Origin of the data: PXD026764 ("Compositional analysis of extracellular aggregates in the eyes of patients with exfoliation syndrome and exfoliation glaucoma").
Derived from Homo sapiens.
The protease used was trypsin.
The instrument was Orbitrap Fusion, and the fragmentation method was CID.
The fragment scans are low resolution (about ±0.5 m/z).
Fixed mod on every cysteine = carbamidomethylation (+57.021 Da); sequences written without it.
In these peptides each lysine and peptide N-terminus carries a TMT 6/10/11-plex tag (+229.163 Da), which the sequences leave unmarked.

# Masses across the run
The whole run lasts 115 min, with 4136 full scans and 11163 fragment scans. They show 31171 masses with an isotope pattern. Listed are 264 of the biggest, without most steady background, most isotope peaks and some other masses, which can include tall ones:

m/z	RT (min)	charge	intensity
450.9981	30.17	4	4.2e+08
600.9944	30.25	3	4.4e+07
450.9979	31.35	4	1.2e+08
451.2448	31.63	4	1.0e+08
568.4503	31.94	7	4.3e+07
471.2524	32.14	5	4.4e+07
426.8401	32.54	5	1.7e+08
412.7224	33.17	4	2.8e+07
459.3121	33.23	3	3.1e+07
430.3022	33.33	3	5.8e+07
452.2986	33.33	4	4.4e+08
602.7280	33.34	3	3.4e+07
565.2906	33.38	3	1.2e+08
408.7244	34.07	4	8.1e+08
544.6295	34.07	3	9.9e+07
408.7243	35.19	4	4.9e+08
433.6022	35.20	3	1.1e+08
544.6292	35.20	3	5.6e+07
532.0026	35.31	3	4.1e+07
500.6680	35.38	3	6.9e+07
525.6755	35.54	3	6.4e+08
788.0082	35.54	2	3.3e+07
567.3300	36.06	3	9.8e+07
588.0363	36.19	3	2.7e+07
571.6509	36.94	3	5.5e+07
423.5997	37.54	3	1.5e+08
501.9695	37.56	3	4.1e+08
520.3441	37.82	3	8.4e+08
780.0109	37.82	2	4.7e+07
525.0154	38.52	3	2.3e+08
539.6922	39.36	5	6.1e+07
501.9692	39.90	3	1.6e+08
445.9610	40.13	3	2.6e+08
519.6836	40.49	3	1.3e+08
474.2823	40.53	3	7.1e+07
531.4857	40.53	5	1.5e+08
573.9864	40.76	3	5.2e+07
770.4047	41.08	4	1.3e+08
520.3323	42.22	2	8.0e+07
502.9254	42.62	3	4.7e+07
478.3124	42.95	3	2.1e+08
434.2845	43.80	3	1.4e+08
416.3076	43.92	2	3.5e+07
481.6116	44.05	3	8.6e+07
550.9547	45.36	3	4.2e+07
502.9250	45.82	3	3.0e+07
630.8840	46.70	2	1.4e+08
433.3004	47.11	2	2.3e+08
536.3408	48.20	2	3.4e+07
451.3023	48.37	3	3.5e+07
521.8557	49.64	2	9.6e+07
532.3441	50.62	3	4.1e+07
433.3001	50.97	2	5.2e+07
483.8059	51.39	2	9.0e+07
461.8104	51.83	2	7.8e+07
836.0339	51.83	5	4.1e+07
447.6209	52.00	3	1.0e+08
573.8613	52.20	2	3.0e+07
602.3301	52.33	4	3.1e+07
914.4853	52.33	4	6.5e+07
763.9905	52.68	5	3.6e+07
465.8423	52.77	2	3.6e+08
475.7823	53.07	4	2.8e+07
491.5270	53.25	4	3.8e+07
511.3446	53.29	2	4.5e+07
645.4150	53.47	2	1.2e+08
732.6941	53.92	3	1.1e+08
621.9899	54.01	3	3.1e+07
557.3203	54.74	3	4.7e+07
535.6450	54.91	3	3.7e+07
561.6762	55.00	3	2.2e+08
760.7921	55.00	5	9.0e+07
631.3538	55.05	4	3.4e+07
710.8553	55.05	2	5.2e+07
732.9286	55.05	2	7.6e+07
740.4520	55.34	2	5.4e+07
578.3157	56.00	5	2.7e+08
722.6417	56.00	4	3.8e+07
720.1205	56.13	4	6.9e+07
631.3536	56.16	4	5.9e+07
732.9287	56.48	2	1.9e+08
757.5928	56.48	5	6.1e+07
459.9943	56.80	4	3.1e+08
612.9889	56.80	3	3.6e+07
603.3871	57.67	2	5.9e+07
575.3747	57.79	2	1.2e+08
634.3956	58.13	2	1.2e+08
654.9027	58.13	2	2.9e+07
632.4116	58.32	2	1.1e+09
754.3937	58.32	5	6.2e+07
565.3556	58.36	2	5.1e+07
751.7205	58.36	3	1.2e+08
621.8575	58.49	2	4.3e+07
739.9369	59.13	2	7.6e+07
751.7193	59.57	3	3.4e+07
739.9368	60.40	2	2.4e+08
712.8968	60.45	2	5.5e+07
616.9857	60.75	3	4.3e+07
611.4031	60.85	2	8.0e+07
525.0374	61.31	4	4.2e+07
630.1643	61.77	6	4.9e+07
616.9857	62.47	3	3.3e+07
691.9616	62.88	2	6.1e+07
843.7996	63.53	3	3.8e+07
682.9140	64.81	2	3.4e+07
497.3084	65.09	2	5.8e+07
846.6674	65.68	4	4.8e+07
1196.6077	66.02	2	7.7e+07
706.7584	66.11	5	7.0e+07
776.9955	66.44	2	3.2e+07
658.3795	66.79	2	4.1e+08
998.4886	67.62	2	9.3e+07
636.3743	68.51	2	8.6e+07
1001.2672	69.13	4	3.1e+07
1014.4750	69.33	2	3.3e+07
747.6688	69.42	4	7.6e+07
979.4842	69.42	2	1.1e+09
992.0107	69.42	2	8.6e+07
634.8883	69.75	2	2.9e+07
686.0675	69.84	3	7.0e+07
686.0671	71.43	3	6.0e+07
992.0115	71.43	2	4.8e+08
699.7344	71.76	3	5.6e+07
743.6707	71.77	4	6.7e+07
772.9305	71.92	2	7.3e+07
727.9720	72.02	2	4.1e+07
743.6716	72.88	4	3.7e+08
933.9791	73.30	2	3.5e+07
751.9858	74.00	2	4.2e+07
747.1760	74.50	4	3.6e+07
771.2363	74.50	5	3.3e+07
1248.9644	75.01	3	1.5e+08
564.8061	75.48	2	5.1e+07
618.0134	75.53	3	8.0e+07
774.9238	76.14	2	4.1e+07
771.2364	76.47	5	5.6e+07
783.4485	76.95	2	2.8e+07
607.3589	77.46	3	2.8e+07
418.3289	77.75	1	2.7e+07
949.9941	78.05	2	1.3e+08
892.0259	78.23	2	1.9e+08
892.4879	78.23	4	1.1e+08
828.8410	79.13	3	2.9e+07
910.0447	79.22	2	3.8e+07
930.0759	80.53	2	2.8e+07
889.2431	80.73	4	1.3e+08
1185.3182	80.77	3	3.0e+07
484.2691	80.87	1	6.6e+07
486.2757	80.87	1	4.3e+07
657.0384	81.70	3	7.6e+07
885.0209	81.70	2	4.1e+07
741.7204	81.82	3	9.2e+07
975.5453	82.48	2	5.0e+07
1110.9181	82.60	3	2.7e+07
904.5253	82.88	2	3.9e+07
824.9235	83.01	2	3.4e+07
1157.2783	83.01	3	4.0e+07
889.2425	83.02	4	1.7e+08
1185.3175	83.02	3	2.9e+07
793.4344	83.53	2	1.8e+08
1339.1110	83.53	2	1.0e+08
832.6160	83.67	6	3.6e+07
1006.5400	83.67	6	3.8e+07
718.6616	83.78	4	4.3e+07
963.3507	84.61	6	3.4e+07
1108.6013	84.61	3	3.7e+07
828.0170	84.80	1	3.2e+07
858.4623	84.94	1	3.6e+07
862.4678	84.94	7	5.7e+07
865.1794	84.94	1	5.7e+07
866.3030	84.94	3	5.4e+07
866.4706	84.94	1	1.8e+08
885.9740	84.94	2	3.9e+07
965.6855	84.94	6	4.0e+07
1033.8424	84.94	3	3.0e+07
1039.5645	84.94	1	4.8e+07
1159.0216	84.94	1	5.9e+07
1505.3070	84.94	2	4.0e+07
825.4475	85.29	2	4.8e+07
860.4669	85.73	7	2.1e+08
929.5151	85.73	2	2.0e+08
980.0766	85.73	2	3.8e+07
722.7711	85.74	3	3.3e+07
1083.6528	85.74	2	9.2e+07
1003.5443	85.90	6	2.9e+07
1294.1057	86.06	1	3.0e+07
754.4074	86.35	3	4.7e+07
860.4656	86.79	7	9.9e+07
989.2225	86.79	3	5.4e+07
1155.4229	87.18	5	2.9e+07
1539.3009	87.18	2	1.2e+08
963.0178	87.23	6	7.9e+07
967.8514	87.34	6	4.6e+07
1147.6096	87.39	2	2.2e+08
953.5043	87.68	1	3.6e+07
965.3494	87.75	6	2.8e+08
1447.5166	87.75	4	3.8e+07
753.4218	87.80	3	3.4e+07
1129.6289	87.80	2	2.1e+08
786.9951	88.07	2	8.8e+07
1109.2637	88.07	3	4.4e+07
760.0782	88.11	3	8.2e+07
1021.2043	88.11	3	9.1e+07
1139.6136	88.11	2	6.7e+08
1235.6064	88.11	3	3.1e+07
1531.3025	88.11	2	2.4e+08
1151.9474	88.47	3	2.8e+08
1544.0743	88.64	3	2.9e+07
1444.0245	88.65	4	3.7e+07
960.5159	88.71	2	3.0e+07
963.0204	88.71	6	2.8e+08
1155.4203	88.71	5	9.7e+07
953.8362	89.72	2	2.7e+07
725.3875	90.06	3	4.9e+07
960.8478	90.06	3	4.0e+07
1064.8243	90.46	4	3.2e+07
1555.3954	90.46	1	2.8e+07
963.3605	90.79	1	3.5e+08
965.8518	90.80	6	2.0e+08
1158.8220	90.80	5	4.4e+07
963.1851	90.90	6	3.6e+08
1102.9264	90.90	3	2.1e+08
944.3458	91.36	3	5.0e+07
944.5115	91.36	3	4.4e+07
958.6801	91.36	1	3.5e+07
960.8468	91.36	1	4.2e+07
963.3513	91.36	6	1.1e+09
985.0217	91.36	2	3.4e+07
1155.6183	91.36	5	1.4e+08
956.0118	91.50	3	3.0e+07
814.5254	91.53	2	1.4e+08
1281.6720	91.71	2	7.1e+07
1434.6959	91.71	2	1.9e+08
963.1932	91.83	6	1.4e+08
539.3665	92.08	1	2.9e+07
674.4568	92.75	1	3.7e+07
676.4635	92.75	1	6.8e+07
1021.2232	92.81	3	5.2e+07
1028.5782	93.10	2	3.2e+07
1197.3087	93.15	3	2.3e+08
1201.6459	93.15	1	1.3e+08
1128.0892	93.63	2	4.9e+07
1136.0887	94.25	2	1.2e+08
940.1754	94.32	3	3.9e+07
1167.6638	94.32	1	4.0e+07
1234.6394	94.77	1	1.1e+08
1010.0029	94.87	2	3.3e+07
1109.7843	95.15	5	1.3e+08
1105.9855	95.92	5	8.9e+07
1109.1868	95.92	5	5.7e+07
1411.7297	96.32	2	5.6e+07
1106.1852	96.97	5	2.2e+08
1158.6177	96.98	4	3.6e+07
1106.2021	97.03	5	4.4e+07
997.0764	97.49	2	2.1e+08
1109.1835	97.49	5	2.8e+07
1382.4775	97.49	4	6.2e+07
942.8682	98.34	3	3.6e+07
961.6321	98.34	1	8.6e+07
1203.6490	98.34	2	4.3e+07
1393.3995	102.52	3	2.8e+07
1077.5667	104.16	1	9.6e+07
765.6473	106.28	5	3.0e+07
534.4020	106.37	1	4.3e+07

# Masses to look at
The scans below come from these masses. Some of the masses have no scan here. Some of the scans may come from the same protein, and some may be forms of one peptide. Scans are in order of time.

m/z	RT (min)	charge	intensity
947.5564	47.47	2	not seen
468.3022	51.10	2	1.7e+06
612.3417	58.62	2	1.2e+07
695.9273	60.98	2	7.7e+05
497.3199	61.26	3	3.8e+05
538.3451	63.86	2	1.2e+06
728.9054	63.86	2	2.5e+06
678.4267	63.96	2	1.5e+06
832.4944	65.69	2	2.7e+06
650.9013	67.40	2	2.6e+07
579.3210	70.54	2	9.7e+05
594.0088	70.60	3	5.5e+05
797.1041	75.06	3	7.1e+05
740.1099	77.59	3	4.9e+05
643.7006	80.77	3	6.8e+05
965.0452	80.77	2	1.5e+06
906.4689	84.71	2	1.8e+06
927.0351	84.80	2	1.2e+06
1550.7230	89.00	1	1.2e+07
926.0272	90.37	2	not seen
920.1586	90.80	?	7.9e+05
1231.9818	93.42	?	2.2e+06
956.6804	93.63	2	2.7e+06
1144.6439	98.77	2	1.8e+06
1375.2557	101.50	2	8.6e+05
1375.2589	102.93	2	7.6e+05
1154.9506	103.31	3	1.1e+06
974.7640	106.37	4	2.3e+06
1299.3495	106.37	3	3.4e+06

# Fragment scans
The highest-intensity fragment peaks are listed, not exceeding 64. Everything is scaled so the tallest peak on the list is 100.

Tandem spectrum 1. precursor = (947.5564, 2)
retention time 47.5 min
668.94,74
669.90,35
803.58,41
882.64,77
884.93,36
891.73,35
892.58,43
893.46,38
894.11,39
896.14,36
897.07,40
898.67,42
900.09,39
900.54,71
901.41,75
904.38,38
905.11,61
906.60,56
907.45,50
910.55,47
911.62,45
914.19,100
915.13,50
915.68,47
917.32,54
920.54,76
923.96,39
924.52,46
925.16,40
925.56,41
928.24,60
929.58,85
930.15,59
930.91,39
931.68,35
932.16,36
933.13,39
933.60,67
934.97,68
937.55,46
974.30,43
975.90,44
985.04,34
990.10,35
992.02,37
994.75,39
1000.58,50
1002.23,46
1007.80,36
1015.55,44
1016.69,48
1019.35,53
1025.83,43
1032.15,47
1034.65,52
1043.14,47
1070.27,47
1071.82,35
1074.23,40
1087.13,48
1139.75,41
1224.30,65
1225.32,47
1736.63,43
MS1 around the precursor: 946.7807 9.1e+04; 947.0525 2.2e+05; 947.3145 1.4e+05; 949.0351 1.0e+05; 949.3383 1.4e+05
Fragment assignments: none made
Candidate: not identified

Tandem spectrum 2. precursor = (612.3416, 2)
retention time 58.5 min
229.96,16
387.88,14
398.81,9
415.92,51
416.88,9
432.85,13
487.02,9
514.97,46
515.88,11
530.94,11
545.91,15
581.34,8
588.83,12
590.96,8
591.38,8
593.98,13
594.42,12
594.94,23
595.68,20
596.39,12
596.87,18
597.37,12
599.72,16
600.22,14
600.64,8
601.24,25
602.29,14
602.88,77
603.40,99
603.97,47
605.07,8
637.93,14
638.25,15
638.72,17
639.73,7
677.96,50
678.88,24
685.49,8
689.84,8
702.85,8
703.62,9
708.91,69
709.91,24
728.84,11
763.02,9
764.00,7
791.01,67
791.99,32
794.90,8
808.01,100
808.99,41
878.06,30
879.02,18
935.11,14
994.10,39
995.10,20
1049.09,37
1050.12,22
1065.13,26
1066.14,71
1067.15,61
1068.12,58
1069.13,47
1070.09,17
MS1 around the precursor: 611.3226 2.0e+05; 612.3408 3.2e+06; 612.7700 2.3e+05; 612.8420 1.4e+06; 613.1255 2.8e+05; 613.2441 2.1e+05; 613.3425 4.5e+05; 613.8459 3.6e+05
Fragment assignments: 432.85 [y4] | 545.91 [y5 +L] | 708.91 [y6 +Y] | 808.01 [y7 +V] | 415.92 [b1 +W] | 514.97 [b2 +V] | 677.96 [b3 +Y] | 791.01 [b4 +L] | 878.06 [b5 +S] | 935.11 [b6 +G] | 1049.09 [b7 +N] | 387.88 [a1] | 487.02 [a2] | 602.88 [prec-H2O++] | 416.88 [b1 isotope] | 515.88 [b2 isotope] | 678.88 [b3 isotope] | 709.91 [y6 isotope] | 791.99 [b4 isotope] | 808.99 [y7 isotope] | 879.02 [b5 isotope] | 1050.12 [b7 isotope]
Candidate: WVYLSGNR
Conf.: 98%
From: Chondroadherin-like protein (CHADL, Q6NUI6)

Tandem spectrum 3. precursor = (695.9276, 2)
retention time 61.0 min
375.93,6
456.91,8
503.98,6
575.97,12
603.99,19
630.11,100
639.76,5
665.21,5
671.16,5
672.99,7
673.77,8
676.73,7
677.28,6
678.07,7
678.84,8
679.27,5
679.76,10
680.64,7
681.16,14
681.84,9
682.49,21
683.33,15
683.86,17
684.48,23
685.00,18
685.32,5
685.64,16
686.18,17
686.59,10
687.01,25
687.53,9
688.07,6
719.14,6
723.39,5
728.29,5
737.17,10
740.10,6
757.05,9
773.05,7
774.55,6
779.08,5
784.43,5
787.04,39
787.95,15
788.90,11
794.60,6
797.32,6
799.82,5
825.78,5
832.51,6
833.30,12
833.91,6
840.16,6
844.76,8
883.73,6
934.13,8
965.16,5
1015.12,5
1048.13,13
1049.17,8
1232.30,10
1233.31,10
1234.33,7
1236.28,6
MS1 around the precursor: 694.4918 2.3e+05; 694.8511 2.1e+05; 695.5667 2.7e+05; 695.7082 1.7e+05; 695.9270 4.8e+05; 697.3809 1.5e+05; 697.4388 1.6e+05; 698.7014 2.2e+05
Fragment assignments: 375.93 [y1 +K] | 503.98 [y2 +Q] | 787.04 [y5 +PSV] | 934.13 [y6 +F] | 1048.13 [y7 +N] | 456.91 [b2 +LN] | 603.99 [b3 +F] | 1015.12 [b7] | 575.97 [a3] | 1049.17 [y7 isotope]
Candidate: LNFPSVQK
Conf.: 95%
From: Alpha-2-macroglobulin-like protein 1 (A2ML1, A8K2U0)

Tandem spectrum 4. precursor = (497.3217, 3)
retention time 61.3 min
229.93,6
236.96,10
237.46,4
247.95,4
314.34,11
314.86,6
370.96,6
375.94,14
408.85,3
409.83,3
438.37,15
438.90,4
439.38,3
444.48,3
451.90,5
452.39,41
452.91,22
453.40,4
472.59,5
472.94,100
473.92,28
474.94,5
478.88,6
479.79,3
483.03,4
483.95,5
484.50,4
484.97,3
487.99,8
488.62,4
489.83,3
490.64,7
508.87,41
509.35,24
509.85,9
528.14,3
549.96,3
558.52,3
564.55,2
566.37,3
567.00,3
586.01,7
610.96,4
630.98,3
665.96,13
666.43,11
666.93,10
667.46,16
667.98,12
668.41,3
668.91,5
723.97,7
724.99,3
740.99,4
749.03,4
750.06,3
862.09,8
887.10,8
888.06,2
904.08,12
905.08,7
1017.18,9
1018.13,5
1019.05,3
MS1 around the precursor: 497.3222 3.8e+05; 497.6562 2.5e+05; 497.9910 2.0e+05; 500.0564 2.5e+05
Fragment assignments: 375.94 [y1 +K] | 472.94 [y2 +P] | 236.96 [y2++] | 586.01 [y3 +I] | 749.03 [y4 +Y] | 740.99 [b4] | 370.96 [b4++] | 904.08 [b5 +Y] | 452.39 [b5++] | 1017.18 [b6 +I] | 508.87 [b6++] | 567.00 [b3-H2O] | 314.86 [a1] | 473.92 [y2 isotope] | 1018.13 [b6 isotope]
Candidate: LLERYIPK
Conf.: 85%
From: Ankyrin repeat domain-containing protein 31 (ANKRD31, Q8N7Z5)

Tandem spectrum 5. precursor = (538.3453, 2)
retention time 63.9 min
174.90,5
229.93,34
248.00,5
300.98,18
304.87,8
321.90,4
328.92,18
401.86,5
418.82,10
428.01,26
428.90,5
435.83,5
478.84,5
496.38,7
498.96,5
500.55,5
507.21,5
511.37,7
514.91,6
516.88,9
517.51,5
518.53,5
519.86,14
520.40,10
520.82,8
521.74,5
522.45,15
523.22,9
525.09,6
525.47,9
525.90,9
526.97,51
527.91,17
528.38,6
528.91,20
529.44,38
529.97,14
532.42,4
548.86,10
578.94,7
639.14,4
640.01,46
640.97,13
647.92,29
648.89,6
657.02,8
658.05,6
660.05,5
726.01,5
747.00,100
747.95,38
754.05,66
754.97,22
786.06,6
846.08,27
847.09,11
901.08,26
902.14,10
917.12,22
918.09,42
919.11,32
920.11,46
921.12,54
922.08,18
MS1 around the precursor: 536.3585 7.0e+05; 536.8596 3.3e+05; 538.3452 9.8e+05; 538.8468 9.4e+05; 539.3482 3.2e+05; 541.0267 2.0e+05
Fragment assignments: 174.90 [y1 +R] | 321.90 [y2 +F] | 435.83 [y3 +N] | 548.86 [y4 +L] | 647.92 [y5 +V] | 747.00 [y6 +V] | 328.92 [b1 +V] | 428.01 [b2 +V] | 526.97 [b3 +V] | 640.01 [b4 +L] | 754.05 [b5 +N] | 901.08 [b6 +F] | 304.87 [y2-NH3] | 418.82 [y3-NH3] | 300.98 [a1] | 498.96 [a3] | 529.44 [prec-H2O++] | 428.90 [b2 isotope] | 527.91 [b3 isotope] | 640.97 [b4 isotope] | 648.89 [y5 isotope] | 747.95 [y6 isotope] | 754.97 [b5 isotope] | 902.14 [b6 isotope]
Candidate: VVVLNFR
Conf.: 95%
From: Procollagen C-endopeptidase enhancer 2 (PCOLCE2, Q9UKZ9)

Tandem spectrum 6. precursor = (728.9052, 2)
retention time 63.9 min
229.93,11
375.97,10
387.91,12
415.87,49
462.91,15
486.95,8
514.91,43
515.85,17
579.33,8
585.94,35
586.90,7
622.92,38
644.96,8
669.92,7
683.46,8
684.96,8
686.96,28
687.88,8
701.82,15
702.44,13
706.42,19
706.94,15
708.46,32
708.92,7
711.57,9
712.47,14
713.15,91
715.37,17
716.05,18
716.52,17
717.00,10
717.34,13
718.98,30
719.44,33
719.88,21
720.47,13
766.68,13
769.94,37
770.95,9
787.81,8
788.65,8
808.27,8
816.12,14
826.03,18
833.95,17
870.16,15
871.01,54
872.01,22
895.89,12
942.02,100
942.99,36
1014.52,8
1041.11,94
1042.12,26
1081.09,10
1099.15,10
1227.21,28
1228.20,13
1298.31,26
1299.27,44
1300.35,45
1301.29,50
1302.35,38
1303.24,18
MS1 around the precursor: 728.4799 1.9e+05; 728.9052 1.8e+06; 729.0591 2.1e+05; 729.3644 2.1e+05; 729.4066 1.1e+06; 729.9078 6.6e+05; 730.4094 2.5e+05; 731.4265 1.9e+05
Fragment assignments: 375.97 [y1 +K] | 462.91 [y2 +S] | 622.92 [y3 +C] | 769.94 [y4 +F] | 871.01 [y5 +T] | 942.02 [y6 +A] | 1041.11 [y7 +V] | 415.87 [b1 +W] | 514.91 [b2 +V] | 585.94 [b3 +A] | 686.96 [b4 +T] | 1081.09 [b7 +FCS] | 669.92 [b4-NH3] | 816.12 [b5-H2O] | 387.91 [a1] | 486.95 [a2] | 719.44 [prec-H2O++] | 515.85 [b2 isotope] | 586.90 [b3 isotope] | 687.88 [b4 isotope] | 770.95 [y4 isotope] | 872.01 [y5 isotope] | 942.99 [y6 isotope] | 1042.12 [y7 isotope]
Candidate: WVATFCSK
Conf.: 99%
From: Beta-1,3-galactosyltransferase 1 (B3GALT1, Q9Y5Z6)

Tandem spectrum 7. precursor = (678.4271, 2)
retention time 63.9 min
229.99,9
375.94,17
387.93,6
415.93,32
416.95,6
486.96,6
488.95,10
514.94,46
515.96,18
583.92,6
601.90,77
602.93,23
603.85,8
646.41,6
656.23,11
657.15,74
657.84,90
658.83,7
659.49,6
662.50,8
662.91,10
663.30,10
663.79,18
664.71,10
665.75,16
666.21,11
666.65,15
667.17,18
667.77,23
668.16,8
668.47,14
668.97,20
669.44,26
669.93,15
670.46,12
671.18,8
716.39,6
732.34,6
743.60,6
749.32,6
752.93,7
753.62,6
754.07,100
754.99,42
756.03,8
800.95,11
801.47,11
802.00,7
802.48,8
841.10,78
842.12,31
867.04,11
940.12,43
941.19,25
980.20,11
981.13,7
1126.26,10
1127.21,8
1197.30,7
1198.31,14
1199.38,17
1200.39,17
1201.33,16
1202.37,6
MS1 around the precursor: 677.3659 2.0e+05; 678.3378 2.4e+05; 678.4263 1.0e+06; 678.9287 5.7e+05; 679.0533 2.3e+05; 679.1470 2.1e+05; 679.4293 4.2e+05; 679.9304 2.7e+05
Fragment assignments: 375.94 [y1 +K] | 488.95 [y2 +L] | 657.15 [y4 +PA] | 754.07 [y5 +P] | 841.10 [y6 +S] | 940.12 [y7 +V] | 415.93 [b1 +W] | 514.94 [b2 +V] | 601.90 [b3 +S] | 867.04 [b6 +PPA] | 980.20 [b7 +L] | 583.92 [b3-H2O] | 387.93 [a1] | 486.96 [a2] | 669.44 [prec-H2O++] | 416.95 [b1 isotope] | 515.96 [b2 isotope] | 602.93 [b3 isotope] | 754.99 [y5 isotope] | 842.12 [y6 isotope] | 941.19 [y7 isotope] | 981.13 [b7 isotope]
Candidate: WVSPPALK
Conf.: 95%
From: Cytokine receptor-like factor 1 (CRLF1, O75462)

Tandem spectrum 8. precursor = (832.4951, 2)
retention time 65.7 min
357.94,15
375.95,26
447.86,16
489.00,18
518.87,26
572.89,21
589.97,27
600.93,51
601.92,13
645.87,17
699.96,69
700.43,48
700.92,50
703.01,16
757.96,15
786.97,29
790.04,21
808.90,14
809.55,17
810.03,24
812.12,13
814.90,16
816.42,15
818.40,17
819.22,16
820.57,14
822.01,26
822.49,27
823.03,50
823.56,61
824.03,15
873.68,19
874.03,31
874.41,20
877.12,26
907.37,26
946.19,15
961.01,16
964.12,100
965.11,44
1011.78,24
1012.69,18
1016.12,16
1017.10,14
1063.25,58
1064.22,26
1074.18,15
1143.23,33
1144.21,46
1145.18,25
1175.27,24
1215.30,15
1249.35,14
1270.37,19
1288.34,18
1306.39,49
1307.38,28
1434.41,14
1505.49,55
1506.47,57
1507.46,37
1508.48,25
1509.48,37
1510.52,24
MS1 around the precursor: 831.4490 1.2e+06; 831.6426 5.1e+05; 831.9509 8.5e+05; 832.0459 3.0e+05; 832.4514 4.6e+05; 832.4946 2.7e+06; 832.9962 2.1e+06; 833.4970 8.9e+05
Fragment assignments: 375.95 [y1 +K] | 489.00 [y2 +L] | 589.97 [y3 +T] | 703.01 [y4 +L] | 790.04 [y5 +S] | 877.12 [y6 +S] | 964.12 [y7 +S] | 1063.25 [y8 +V] | 1249.35 [y9 +W] | 1306.39 [y10 +G] | 600.93 [b3 +QGW] | 699.96 [b4 +V] | 786.97 [b5 +S] | 874.03 [b6 +S] | 961.01 [b7 +S] | 1074.18 [b8 +L] | 1175.27 [b9 +T] | 1288.34 [b10 +L] | 946.19 [y7-H2O] | 1270.37 [b10-H2O] | 357.94 [b1 or y1-H2O] | 572.89 [a3 or y3-NH3] | 823.56 [prec-H2O++] | 601.92 [b3 isotope] | 965.11 [y7 isotope] | 1064.22 [y8 isotope] | 1307.38 [y10 isotope]
Candidate: QGWVSSSLTLK
Conf.: 99%
From: Basal cell adhesion molecule (BCAM, P50895)

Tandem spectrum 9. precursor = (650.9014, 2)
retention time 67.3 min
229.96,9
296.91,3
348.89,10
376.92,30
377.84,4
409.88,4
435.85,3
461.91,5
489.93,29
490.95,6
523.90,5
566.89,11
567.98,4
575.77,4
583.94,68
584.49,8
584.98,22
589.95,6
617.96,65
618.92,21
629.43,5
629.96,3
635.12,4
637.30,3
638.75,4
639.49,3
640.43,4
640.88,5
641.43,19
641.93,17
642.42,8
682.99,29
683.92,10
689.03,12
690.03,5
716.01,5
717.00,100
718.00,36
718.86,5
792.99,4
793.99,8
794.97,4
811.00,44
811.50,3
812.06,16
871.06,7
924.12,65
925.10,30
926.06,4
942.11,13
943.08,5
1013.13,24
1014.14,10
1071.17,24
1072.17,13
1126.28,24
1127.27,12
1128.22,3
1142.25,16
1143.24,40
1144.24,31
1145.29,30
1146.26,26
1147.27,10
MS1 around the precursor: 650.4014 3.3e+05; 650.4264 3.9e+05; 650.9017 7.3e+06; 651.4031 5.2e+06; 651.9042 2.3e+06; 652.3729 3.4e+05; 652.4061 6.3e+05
Fragment assignments: 583.94 [y6] | 682.99 [y7 +V] | 811.00 [y8 +Q] | 924.12 [y9 +L] | 376.92 [b1 +F] | 489.93 [b2 +L] | 617.96 [b3 +Q] | 717.00 [b4 +V] | 871.06 [b6 +PG] | 942.11 [b7 +A] | 1013.13 [b8 +A] | 1126.28 [b9 +L] | 566.89 [y6-NH3] | 793.99 [y8-NH3] | 348.89 [a1] | 461.91 [a2] | 589.95 [a3] | 689.03 [a4] | 641.43 [prec-H2O++] | 377.84 [b1 isotope] | 490.95 [b2 isotope] | 567.98 [y6-NH3 isotope] | 618.92 [b3 isotope] | 683.92 [y7 isotope] | 718.00 [b4 isotope] | 794.97 [y8-NH3 isotope] | 943.08 [b7 isotope] | 1014.14 [b8 isotope] | 1127.27 [b9 isotope]
Candidate: FLQVPGAALR
Conf.: 99%
From: Chondroadherin-like protein (CHADL, Q6NUI6)

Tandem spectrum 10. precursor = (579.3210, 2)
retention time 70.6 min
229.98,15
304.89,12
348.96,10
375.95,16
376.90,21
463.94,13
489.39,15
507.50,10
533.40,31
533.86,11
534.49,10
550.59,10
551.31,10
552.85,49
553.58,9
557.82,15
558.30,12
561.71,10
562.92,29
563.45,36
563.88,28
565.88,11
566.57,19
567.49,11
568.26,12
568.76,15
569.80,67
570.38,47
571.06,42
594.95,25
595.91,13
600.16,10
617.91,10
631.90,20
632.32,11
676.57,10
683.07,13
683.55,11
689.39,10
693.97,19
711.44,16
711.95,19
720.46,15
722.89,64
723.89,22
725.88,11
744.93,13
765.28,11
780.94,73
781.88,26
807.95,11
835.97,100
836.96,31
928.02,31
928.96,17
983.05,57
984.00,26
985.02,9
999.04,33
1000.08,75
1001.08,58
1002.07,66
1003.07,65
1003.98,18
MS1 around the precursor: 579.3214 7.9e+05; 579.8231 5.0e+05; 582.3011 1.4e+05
Fragment assignments: 594.95 [y4] | 693.97 [y5 +V] | 780.94 [y6 +S] | 376.90 [b1 +F] | 463.94 [b2 +S] | 562.92 [b3 +V] | 722.89 [b4 +C] | 835.97 [b5 +L] | 983.05 [b6 +F] | 304.89 [y2-NH3] | 348.96 [a1] | 570.38 [prec-H2O++] | 723.89 [b4 isotope] | 781.88 [y6 isotope] | 836.96 [b5 isotope] | 984.00 [b6 isotope]
Candidate: FSVCLFR
Conf.: 95%
From: Beta-1,3-galactosyltransferase 5 (B3GALT5, Q9Y2C3)

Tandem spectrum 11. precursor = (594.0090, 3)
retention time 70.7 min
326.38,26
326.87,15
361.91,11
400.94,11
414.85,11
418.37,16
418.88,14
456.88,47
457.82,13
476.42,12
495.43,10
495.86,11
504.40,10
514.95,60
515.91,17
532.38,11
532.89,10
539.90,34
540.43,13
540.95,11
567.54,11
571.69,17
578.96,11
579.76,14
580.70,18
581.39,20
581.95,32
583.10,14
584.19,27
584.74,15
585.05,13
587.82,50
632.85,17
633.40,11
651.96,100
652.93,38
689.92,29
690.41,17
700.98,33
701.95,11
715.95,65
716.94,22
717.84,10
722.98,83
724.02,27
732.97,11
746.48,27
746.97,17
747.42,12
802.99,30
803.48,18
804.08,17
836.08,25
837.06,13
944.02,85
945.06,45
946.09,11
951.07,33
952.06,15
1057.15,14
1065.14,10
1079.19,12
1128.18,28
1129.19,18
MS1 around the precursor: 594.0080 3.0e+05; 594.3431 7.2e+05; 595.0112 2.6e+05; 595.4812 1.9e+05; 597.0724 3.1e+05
Fragment assignments: 400.94 [y3 +ILR] | 514.95 [y4 +N] | 651.96 [y5 +H] | 326.38 [y5++] | 722.98 [y6 +A] | 361.91 [y6++] | 836.08 [y7 +L] | 418.37 [y7++] | 951.07 [y8 +N[+0.9840]] | 476.42 [y8++] | 532.38 [y9++ +L] | 456.88 [b2 +NL] | 715.95 [b4 +MQ] | 944.02 [b6 +LN[+0.9840]] | 1057.15 [b7 +L] | 1128.18 [b8 +A] | 633.40 [b9++ +H] | 689.92 [b10++ +N] | 746.48 [b11++ +I] | 802.99 [b12++ +L] | 457.82 [b2 isotope] | 515.91 [y4 isotope] | 652.93 [y5 isotope] | 716.94 [b4 isotope] | 724.02 [y6 isotope] | 837.06 [y7 isotope] | 945.06 [b6 isotope] | 952.06 [y8 isotope] | 1129.19 [b8 isotope]
Candidate: NLMQLN[+0.9840]LAHNILR
Conf.: 95%
From: Prolargin (PRELP, P51888)

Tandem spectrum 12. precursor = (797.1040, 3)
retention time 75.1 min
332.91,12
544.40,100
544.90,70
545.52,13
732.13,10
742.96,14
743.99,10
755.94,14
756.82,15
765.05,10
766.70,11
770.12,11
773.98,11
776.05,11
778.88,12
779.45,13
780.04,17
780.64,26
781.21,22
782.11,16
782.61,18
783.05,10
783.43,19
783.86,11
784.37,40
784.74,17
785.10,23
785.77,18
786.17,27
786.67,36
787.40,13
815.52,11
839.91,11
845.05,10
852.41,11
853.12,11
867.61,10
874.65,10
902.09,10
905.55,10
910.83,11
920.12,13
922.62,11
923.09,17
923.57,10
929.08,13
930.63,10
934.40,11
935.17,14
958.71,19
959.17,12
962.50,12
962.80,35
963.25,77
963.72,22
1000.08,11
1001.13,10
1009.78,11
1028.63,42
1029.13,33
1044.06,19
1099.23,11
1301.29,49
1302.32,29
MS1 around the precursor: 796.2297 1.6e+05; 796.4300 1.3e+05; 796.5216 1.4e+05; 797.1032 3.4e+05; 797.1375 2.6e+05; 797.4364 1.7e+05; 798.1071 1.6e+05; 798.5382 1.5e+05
Fragment assignments: 923.09 [b12++] | 1029.13 [b14++ +PD] | 962.80 [b13-H2O++]
Candidate: TELVAWAVSN[+0.9840]WKPDSAR
Conf.: 90%
From: 3-galactosyl-N-acetylglucosaminide 4-alpha-L-fucosyltransferase FUT3 (FUT3, P21217) (or a close relative)

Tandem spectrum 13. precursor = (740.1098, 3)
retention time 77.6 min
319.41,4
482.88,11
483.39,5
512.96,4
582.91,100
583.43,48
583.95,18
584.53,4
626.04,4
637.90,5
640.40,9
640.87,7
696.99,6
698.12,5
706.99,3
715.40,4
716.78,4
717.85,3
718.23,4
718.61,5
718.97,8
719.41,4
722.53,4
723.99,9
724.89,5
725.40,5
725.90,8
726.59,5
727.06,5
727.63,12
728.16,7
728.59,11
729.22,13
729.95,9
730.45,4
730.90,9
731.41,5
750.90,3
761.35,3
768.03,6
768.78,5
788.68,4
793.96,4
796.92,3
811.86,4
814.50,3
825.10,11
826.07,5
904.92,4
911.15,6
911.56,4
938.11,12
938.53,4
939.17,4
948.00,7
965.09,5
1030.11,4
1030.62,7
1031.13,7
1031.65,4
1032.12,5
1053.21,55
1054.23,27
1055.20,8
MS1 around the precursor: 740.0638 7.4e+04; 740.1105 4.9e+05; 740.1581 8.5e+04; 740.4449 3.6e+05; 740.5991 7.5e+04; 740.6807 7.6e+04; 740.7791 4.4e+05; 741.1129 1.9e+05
Fragment assignments: 482.88 [y8++] | 582.91 [y10++ +SL] | 640.40 [y11++ +D] | 512.96 [b3 +LGL] | 825.10 [b7] | 1053.21 [b9 +LD] | 826.07 [b7 isotope] | 1054.23 [b9 isotope]
Candidate: LGLLAAGLDSLPTEPLRPR
Conf.: 99%
From: EMILIN-3 (EMILIN3, Q9NT22)

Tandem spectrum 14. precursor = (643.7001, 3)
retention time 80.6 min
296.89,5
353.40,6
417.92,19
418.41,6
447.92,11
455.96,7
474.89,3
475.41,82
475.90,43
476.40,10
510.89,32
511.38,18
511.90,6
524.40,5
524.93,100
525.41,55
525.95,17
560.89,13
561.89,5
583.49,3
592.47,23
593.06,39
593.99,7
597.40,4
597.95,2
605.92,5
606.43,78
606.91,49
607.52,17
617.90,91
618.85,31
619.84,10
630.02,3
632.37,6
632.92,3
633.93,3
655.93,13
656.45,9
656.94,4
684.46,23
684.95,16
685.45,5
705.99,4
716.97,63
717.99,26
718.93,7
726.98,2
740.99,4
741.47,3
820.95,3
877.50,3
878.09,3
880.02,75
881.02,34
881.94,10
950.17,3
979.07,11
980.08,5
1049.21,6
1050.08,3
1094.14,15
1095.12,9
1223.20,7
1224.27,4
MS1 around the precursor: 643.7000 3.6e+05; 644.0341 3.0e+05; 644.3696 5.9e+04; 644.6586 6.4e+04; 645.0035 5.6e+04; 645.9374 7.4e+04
Fragment assignments: 447.92 [y3 +CLR] | 560.89 [y4 +L] | 617.90 [y5 +G] | 716.97 [y6 +V] | 880.02 [y7 +Y] | 979.07 [y8 +V] | 1094.14 [y9 +D] | 1223.20 [y10 +E] | 455.96 [b2 +LL] | 593.06 [b3 +H] | 296.89 [b3++] | 705.99 [b4 +L] | 353.40 [b4++] | 417.92 [b5++ +E] | 950.17 [b6 +D] | 475.41 [b6++] | 1049.21 [b7 +V] | 524.93 [b7++] | 606.43 [b8++ +Y] | 655.93 [b9++ +V] | 684.46 [b10++ +G] | 740.99 [b11++ +L] | 561.89 [y4 isotope] | 593.99 [b3 isotope] | 618.85 [y5 isotope] | 717.99 [y6 isotope] | 881.02 [y7 isotope] | 980.08 [y8 isotope] | 1050.08 [b7 isotope] | 1095.12 [y9 isotope] | 1224.27 [y10 isotope]
Candidate: LLHLEDVYVGLCLR
Conf.: 99%
From: Beta-1,3-galactosyltransferase 1 (B3GALT1, Q9Y5Z6)

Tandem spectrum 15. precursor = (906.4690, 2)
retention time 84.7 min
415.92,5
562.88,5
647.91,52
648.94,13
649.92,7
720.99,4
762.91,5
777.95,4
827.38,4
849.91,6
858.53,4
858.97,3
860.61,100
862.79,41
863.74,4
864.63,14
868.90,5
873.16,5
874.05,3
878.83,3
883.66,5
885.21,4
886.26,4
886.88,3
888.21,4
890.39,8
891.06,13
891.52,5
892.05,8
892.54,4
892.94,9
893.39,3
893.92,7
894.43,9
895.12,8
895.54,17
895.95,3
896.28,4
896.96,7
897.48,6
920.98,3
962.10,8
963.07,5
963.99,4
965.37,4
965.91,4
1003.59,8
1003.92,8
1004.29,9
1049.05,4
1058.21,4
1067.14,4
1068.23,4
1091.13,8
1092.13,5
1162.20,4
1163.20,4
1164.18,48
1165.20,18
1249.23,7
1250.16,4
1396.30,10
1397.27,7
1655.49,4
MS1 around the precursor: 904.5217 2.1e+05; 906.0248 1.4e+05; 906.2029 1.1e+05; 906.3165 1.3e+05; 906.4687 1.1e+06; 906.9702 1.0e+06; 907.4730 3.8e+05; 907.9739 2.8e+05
Fragment assignments: 647.91 [y5] | 762.91 [y6 +N[+0.9840]] | 920.98 [y8 +AS] | 1091.13 [y10 +GL] | 1162.20 [y11 +A] | 1249.23 [y12 +S] | 1396.30 [y13 +F] | 415.92 [b1 +W] | 562.88 [b2 +F] | 720.99 [b4 +SA] | 777.95 [b5 +G] | 891.06 [b6 +L] | 962.10 [b7 +A] | 1164.18 [b9 +SN[+0.9840]] | 873.16 [b6-H2O] | 648.94 [y5 isotope] | 963.07 [b7 isotope] | 1092.13 [y10 isotope] | 1165.20 [b9 isotope] | 1250.16 [y12 isotope] | 1397.27 [y13 isotope]
Candidate: WFSAGLASN[+0.9840]SSWLR
Conf.: 85%
From: Prostaglandin-H2 D-isomerase (PTGDS, P41222)

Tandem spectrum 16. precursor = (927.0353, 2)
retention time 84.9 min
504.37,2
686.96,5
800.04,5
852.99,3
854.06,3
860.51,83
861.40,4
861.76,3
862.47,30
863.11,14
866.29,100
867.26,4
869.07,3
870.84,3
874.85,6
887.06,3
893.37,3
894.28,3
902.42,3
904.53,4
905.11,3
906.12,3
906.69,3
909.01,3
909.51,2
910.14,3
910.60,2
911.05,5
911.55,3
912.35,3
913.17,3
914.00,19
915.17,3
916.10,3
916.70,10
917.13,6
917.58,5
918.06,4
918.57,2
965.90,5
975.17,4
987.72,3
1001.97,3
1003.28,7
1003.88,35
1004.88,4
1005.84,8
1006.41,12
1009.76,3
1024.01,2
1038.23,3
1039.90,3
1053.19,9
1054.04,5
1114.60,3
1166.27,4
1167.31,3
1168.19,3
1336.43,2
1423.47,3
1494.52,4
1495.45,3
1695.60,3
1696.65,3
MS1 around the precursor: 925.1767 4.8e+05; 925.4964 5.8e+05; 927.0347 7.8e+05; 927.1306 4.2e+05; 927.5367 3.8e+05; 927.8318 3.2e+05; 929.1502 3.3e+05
Fragment assignments: 852.99 [y7] | 1053.19 [y9 +SL] | 1166.27 [y10 +L] | 1336.43 [y12 +GL] | 1423.47 [y13 +S] | 1494.52 [y14 +A] | 686.96 [b5] | 800.04 [b6 +L] | 887.06 [b7 +S] | 869.07 [b7-H2O] | 1054.04 [y9 isotope] | 1495.45 [y14 isotope]
Candidate: EASGLLSLTSTLYLR
Conf.: 90%
From: Basal cell adhesion molecule (BCAM, P50895)

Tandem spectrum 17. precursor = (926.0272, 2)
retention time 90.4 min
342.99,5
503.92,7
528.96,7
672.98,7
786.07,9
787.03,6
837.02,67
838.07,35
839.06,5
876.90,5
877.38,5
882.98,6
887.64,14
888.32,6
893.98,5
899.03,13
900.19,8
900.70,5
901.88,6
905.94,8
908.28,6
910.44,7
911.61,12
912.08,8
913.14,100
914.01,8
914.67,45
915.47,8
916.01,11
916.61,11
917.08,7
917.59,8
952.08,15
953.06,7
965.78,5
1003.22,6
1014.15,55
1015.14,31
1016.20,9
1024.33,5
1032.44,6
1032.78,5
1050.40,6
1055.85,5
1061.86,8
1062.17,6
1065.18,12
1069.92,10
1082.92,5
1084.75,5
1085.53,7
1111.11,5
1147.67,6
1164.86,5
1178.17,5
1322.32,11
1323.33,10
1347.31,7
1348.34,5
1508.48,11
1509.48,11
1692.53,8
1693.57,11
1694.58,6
Fragment assignments: 503.92 [y2 +QK] | 837.02 [y5 +GFE] | 952.08 [y6 +D] | 1065.18 [y7 +L] | 1178.17 [y8 +L] | 1322.32 [y10 +GS] | 1508.48 [y11 +W] | 342.99 [b1 +L] | 528.96 [b2 +W] | 672.98 [b4 +GS] | 786.07 [b5 +L] | 1014.15 [b7 +LD] | 1347.31 [b10 +GFE] | 916.61 [prec-H2O++] | 787.03 [b5 isotope] | 838.07 [y5 isotope] | 953.06 [y6 isotope] | 1015.14 [b7 isotope] | 1323.33 [y10 isotope] | 1348.34 [b10 isotope] | 1509.48 [y11 isotope]
Candidate: LWGSLLDGFEQK
Conf.: 90%
From: EMILIN-3 (EMILIN3, Q9NT22)

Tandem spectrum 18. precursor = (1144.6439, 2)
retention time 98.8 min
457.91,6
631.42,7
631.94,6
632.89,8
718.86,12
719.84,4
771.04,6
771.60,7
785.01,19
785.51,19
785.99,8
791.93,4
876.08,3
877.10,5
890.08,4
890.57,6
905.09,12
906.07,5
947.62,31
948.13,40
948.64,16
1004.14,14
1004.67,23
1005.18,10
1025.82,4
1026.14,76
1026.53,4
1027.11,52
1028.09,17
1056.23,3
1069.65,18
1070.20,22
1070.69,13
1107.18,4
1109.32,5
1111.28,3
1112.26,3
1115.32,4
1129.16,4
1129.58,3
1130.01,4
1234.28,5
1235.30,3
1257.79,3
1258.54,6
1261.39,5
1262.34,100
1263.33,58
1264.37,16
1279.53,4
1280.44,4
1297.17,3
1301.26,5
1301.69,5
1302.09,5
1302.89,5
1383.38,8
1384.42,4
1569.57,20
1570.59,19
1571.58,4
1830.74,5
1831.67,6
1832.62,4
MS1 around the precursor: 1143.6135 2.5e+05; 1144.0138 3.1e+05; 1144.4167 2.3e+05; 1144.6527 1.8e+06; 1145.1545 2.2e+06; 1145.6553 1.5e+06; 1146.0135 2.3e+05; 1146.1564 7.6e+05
Fragment assignments: 718.86 [y6] | 1026.14 [y9 +PPI] | 1383.38 [y10 +K] | 1830.74 [y14] | 457.91 [b2 +LD] | 791.93 [b5 +GNY] | 905.09 [b6 +L] | 1262.34 [b7 +K] | 1569.57 [b10 +PPI] | 785.01 [b10++] | 948.13 [b13++ +PLD] | 1004.67 [b14++ +L] | 1070.20 [b15++ +M] | 877.10 [a6] | 1234.28 [a7] | 719.84 [y6 isotope] | 906.07 [b6 isotope] | 1263.33 [b7 isotope] | 1384.42 [y10 isotope] | 1570.59 [b10 isotope] | 1831.67 [y14 isotope]
Candidate: LDGNYLKPPIPLDLMM
Conf.: 99%
From: Prolargin (PRELP, P51888)

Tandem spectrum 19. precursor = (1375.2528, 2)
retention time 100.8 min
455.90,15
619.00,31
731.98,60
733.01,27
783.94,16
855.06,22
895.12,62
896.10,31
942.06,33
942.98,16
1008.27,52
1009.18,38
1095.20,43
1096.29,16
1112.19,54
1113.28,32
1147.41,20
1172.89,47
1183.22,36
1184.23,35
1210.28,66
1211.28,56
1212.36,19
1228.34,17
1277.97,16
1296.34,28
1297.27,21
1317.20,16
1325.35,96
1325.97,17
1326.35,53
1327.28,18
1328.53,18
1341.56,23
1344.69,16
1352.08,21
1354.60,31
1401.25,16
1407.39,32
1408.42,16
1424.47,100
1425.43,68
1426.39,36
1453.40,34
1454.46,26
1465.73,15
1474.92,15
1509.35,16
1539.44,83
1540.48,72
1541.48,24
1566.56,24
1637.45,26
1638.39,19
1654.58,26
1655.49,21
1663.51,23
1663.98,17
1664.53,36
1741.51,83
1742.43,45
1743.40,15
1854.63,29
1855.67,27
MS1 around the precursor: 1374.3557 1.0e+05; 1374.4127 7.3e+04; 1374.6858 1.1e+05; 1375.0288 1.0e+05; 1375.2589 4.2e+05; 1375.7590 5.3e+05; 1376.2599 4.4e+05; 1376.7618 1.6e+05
Fragment assignments: 783.94 [y8] | 855.06 [y9 +A] | 942.06 [y10 +S] | 1112.19 [y12 +GL] | 1183.22 [y13 +A] | 1296.34 [y14 +L] | 1424.47 [y15 +Q] | 1539.44 [y16 +N[+0.9840]] | 1654.58 [y17 +D] | 1741.51 [y18 +S] | 1854.63 [y19 +L] | 1147.41 [y22++ +YLY] | 455.90 [b2 +LI] | 619.00 [b3 +Y] | 895.12 [b5 +LY] | 1008.27 [b6 +L] | 1095.20 [b7 +S] | 1210.28 [b8 +D] | 1325.35 [b9 +N[+0.9840]] | 1453.40 [b10 +Q] | 1566.56 [b11 +L] | 1637.45 [b12 or y17-NH3] | 896.10 [b5 isotope] | 942.98 [y10 isotope] | 1009.18 [b6 isotope] | 1096.29 [b7 isotope] | 1113.28 [y12 isotope] | 1211.28 [b8 isotope] | 1297.27 [y14 isotope] | 1425.43 [y15 isotope] | 1454.46 [b10 isotope] | 1540.48 [y16 isotope] | 1655.49 [y17 isotope] | 1742.43 [y18 isotope] | 1855.67 [y19 isotope]
Candidate: LIYLYLSDN[+0.9840]QLAGLSAAALEGAPR
Conf.: 90%
Other contenders: LIYLYLSDNQ[+0.9840]LAGLSAAALEGAPR - 5%
The peaks do not settle the modification site.
From: Chondroadherin-like protein (CHADL, Q6NUI6)

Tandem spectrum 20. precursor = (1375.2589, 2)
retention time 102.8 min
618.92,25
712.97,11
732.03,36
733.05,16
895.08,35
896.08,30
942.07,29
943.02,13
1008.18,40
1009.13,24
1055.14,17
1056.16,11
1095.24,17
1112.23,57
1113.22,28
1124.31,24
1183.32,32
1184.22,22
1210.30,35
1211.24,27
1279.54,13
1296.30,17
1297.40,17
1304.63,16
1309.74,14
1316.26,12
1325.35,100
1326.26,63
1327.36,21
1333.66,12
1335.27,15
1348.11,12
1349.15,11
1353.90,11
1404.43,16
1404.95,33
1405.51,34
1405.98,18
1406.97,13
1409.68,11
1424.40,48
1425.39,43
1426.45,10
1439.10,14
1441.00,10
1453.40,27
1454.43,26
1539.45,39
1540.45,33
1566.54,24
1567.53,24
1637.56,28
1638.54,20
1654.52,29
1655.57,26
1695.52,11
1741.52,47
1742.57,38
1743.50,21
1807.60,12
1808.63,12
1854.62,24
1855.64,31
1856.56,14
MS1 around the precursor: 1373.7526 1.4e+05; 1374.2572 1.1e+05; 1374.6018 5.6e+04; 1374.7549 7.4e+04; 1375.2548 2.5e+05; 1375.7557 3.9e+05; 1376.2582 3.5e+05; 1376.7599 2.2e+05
Same precursor as scan 19, but 2 min later. Shared peaks include that scan's y12, y13, y14, y15, y16, y17, y18 and y19.
Fragment assignments: 712.97 [y7] | 942.07 [y10 +SAA] | 1055.14 [y11 +L] | 1112.23 [y12 +G] | 1183.32 [y13 +A] | 1296.30 [y14 +L] | 1424.40 [y15 +Q] | 1539.45 [y16 +N[+0.9840]] | 1654.52 [y17 +D] | 1741.52 [y18 +S] | 1854.62 [y19 +L] | 618.92 [b3 +LIY] | 732.03 [b4 +L] | 895.08 [b5 +Y] | 1008.18 [b6 +L] | 1210.30 [b8 +SD] | 1325.35 [b9 +N[+0.9840]] | 1453.40 [b10 +Q] | 1566.54 [b11 +L] | 1637.56 [b12 +A] | 1807.60 [b14 +GL] | 1297.40 [a9] | 1095.24 [b7 or y12-NH3] | 733.05 [b4 isotope] | 943.02 [y10 isotope] | 1009.13 [b6 isotope] | 1056.16 [y11 isotope] | 1113.22 [y12 isotope] | 1184.22 [y13 isotope] | 1211.24 [b8 isotope] | 1326.26 [b9 isotope] | 1425.39 [y15 isotope] | 1454.43 [b10 isotope] | 1540.45 [y16 isotope] | 1567.53 [b11 isotope] | 1638.54 [b12 isotope] | 1655.57 [y17 isotope] | 1742.57 [y18 isotope] | 1808.63 [b14 isotope] | 1855.64 [y19 isotope]
Candidate: LIYLYLSDN[+0.9840]QLAGLSAAALEGAPR
Conf.: 95%
From: Chondroadherin-like protein (CHADL, Q6NUI6)

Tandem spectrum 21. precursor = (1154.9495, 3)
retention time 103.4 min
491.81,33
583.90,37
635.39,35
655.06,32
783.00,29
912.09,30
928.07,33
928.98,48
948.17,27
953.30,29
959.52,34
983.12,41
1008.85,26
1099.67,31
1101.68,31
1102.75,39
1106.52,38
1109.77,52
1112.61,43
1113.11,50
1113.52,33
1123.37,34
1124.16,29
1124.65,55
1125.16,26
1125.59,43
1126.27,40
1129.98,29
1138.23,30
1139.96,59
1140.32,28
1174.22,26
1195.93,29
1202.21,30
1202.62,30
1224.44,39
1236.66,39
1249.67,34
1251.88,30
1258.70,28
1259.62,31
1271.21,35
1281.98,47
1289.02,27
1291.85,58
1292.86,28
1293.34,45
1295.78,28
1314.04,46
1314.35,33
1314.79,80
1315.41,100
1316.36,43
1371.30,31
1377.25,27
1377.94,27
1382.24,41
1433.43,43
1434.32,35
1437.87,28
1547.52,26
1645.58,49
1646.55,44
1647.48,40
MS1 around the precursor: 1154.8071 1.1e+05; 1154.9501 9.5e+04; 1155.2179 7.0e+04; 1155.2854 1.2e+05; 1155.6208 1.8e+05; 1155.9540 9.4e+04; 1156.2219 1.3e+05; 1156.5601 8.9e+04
Fragment assignments: 583.90 [y3 +HAK] | 928.07 [y6 +CAI] | 1371.30 [y10] | 655.06 [b5] | 783.00 [b6 +Q] | 912.09 [b7 +E] | 983.12 [b8 +A] | 1433.43 [b12] | 1645.58 [b14 +LV] | 1202.21 [b21-H2O++] | 1434.32 [b12 isotope] | 1646.55 [b14 isotope]
Candidate: AIGALQEASEAYLVGLFEDTNLCAIHAK
Conf.: 30%
From: Histone H3.3 (H3-3A, P84243), if the peptide is right

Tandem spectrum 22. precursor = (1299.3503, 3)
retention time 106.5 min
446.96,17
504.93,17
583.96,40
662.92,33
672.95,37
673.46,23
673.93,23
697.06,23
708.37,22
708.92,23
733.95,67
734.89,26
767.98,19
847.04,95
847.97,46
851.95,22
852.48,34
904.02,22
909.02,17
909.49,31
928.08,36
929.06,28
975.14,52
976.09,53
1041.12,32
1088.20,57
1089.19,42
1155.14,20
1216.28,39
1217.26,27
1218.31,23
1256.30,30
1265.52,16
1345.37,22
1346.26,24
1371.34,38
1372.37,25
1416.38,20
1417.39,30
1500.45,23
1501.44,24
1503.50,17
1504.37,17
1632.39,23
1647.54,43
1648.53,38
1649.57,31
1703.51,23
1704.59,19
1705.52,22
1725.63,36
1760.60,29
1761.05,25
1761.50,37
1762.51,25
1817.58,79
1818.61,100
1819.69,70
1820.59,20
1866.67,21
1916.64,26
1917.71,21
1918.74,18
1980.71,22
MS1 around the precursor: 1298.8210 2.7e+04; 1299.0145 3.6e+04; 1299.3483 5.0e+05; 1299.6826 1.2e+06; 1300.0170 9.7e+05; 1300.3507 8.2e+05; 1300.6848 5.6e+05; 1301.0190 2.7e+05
Fragment assignments: 446.96 [y2 +AK] | 583.96 [y3 +H] | 697.06 [y4 +I] | 928.08 [y6 +CA] | 1041.12 [y7 +L] | 1256.30 [y9 +TN] | 1371.34 [y10 +D] | 1500.45 [y11 +E] | 1647.54 [y12 +F] | 1817.58 [y14 +GL] | 909.02 [y14++] | 1916.64 [y15 +V] | 504.93 [b2 +FQ] | 662.92 [b4 +SA] | 733.95 [b5 +A] | 847.04 [b6 +I] | 904.02 [b7 +G] | 975.14 [b8 +A] | 1088.20 [b9 +L] | 1216.28 [b10 +Q] | 1345.37 [b11 +E] | 1416.38 [b12 +A] | 1503.50 [b13 +S] | 1632.39 [b14 +E] | 1703.51 [b15 +A] | 1866.67 [b16 +Y] | 1725.63 [b30++] | 1761.05 [b31++ +A] | 734.89 [b5 isotope] | 847.97 [b6 isotope] | 1089.19 [b9 isotope] | 1217.26 [b10 isotope] | 1372.37 [y10 isotope] | 1501.44 [y11 isotope] | 1504.37 [b13 isotope] | 1648.53 [y12 isotope] | 1704.59 [b15 isotope] | 1818.61 [y14 isotope] | 1917.71 [y15 isotope]
Candidate: FQSAAIGALQEASEAYLVGLFEDTNLCAIHAK
Conf.: 99%
From: Histone H3.3 (H3-3A, P84243)

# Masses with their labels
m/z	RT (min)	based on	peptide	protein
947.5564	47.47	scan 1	unassigned	-
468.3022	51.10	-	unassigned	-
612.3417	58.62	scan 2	WVYLSGNR	CHADL
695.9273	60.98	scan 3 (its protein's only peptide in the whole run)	LNFPSVQK	A2ML1 (rests on one peptide)
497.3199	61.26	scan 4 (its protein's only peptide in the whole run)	LLERYIPK	ANKRD31 (rests on one peptide)
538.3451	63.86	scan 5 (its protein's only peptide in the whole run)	VVVLNFR	PCOLCE2 (rests on one peptide)
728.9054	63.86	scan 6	WVATFCSK	B3GALT1
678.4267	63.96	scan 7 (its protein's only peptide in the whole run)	WVSPPALK	CRLF1 (rests on one peptide)
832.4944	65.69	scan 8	QGWVSSSLTLK	BCAM
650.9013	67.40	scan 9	FLQVPGAALR	CHADL
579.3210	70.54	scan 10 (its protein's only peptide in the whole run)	FSVCLFR	B3GALT5 (rests on one peptide)
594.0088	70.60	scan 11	NLMQLN[+0.9840]LAHNILR	PRELP
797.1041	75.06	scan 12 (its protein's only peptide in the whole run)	TELVAWAVSN[+0.9840]WKPDSAR	FUT3 (or a close relative) (rests on one peptide)
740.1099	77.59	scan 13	LGLLAAGLDSLPTEPLRPR	EMILIN3
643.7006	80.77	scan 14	LLHLEDVYVGLCLR	B3GALT1
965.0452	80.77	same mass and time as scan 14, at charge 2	LLHLEDVYVGLCLR	B3GALT1
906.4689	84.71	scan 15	WFSAGLASN[+0.9840]SSWLR	PTGDS
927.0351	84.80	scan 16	EASGLLSLTSTLYLR	BCAM
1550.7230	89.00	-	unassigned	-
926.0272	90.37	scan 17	LWGSLLDGFEQK	EMILIN3
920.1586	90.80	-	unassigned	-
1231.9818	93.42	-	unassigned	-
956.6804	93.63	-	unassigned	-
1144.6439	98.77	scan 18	LDGNYLKPPIPLDLMM	PRELP
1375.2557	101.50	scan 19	LIYLYLSDN[+0.9840]QLAGLSAAALEGAPR (site uncertain)	CHADL
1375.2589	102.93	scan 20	LIYLYLSDN[+0.9840]QLAGLSAAALEGAPR	CHADL
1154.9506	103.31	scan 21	AIGALQEASEAYLVGLFEDTNLCAIHAK (only a guess)	H3-3A, if the peptide is right
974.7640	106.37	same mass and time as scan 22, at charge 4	FQSAAIGALQEASEAYLVGLFEDTNLCAIHAK	H3-3A
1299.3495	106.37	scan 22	FQSAAIGALQEASEAYLVGLFEDTNLCAIHAK	H3-3A

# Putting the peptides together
- Scans 2, 9, 19 and 20: 3 peptides of Chondroadherin-like protein (CHADL, Q6NUI6). These scans cover residues 475-498, 509-518 and 549-556 of its 762 residues.
- Scans 6 and 14: 2 peptides of Beta-1,3-galactosyltransferase 1 (B3GALT1, Q9Y5Z6). These scans cover residues 162-169 and 260-273 of its 326 residues.
- Scans 8 and 16: 2 peptides of Basal cell adhesion molecule (BCAM, P50895). These scans cover residues 211-225 and 500-510 of its 628 residues.
- Scans 11 and 18: 2 peptides of Prolargin (PRELP, P51888). These scans cover residues 222-234 and 357-372 of its 382 residues.
- Scans 13 and 17: 2 peptides of EMILIN-3 (EMILIN3, Q9NT22). These scans cover residues 311-322 and 703-721 of its 766 residues.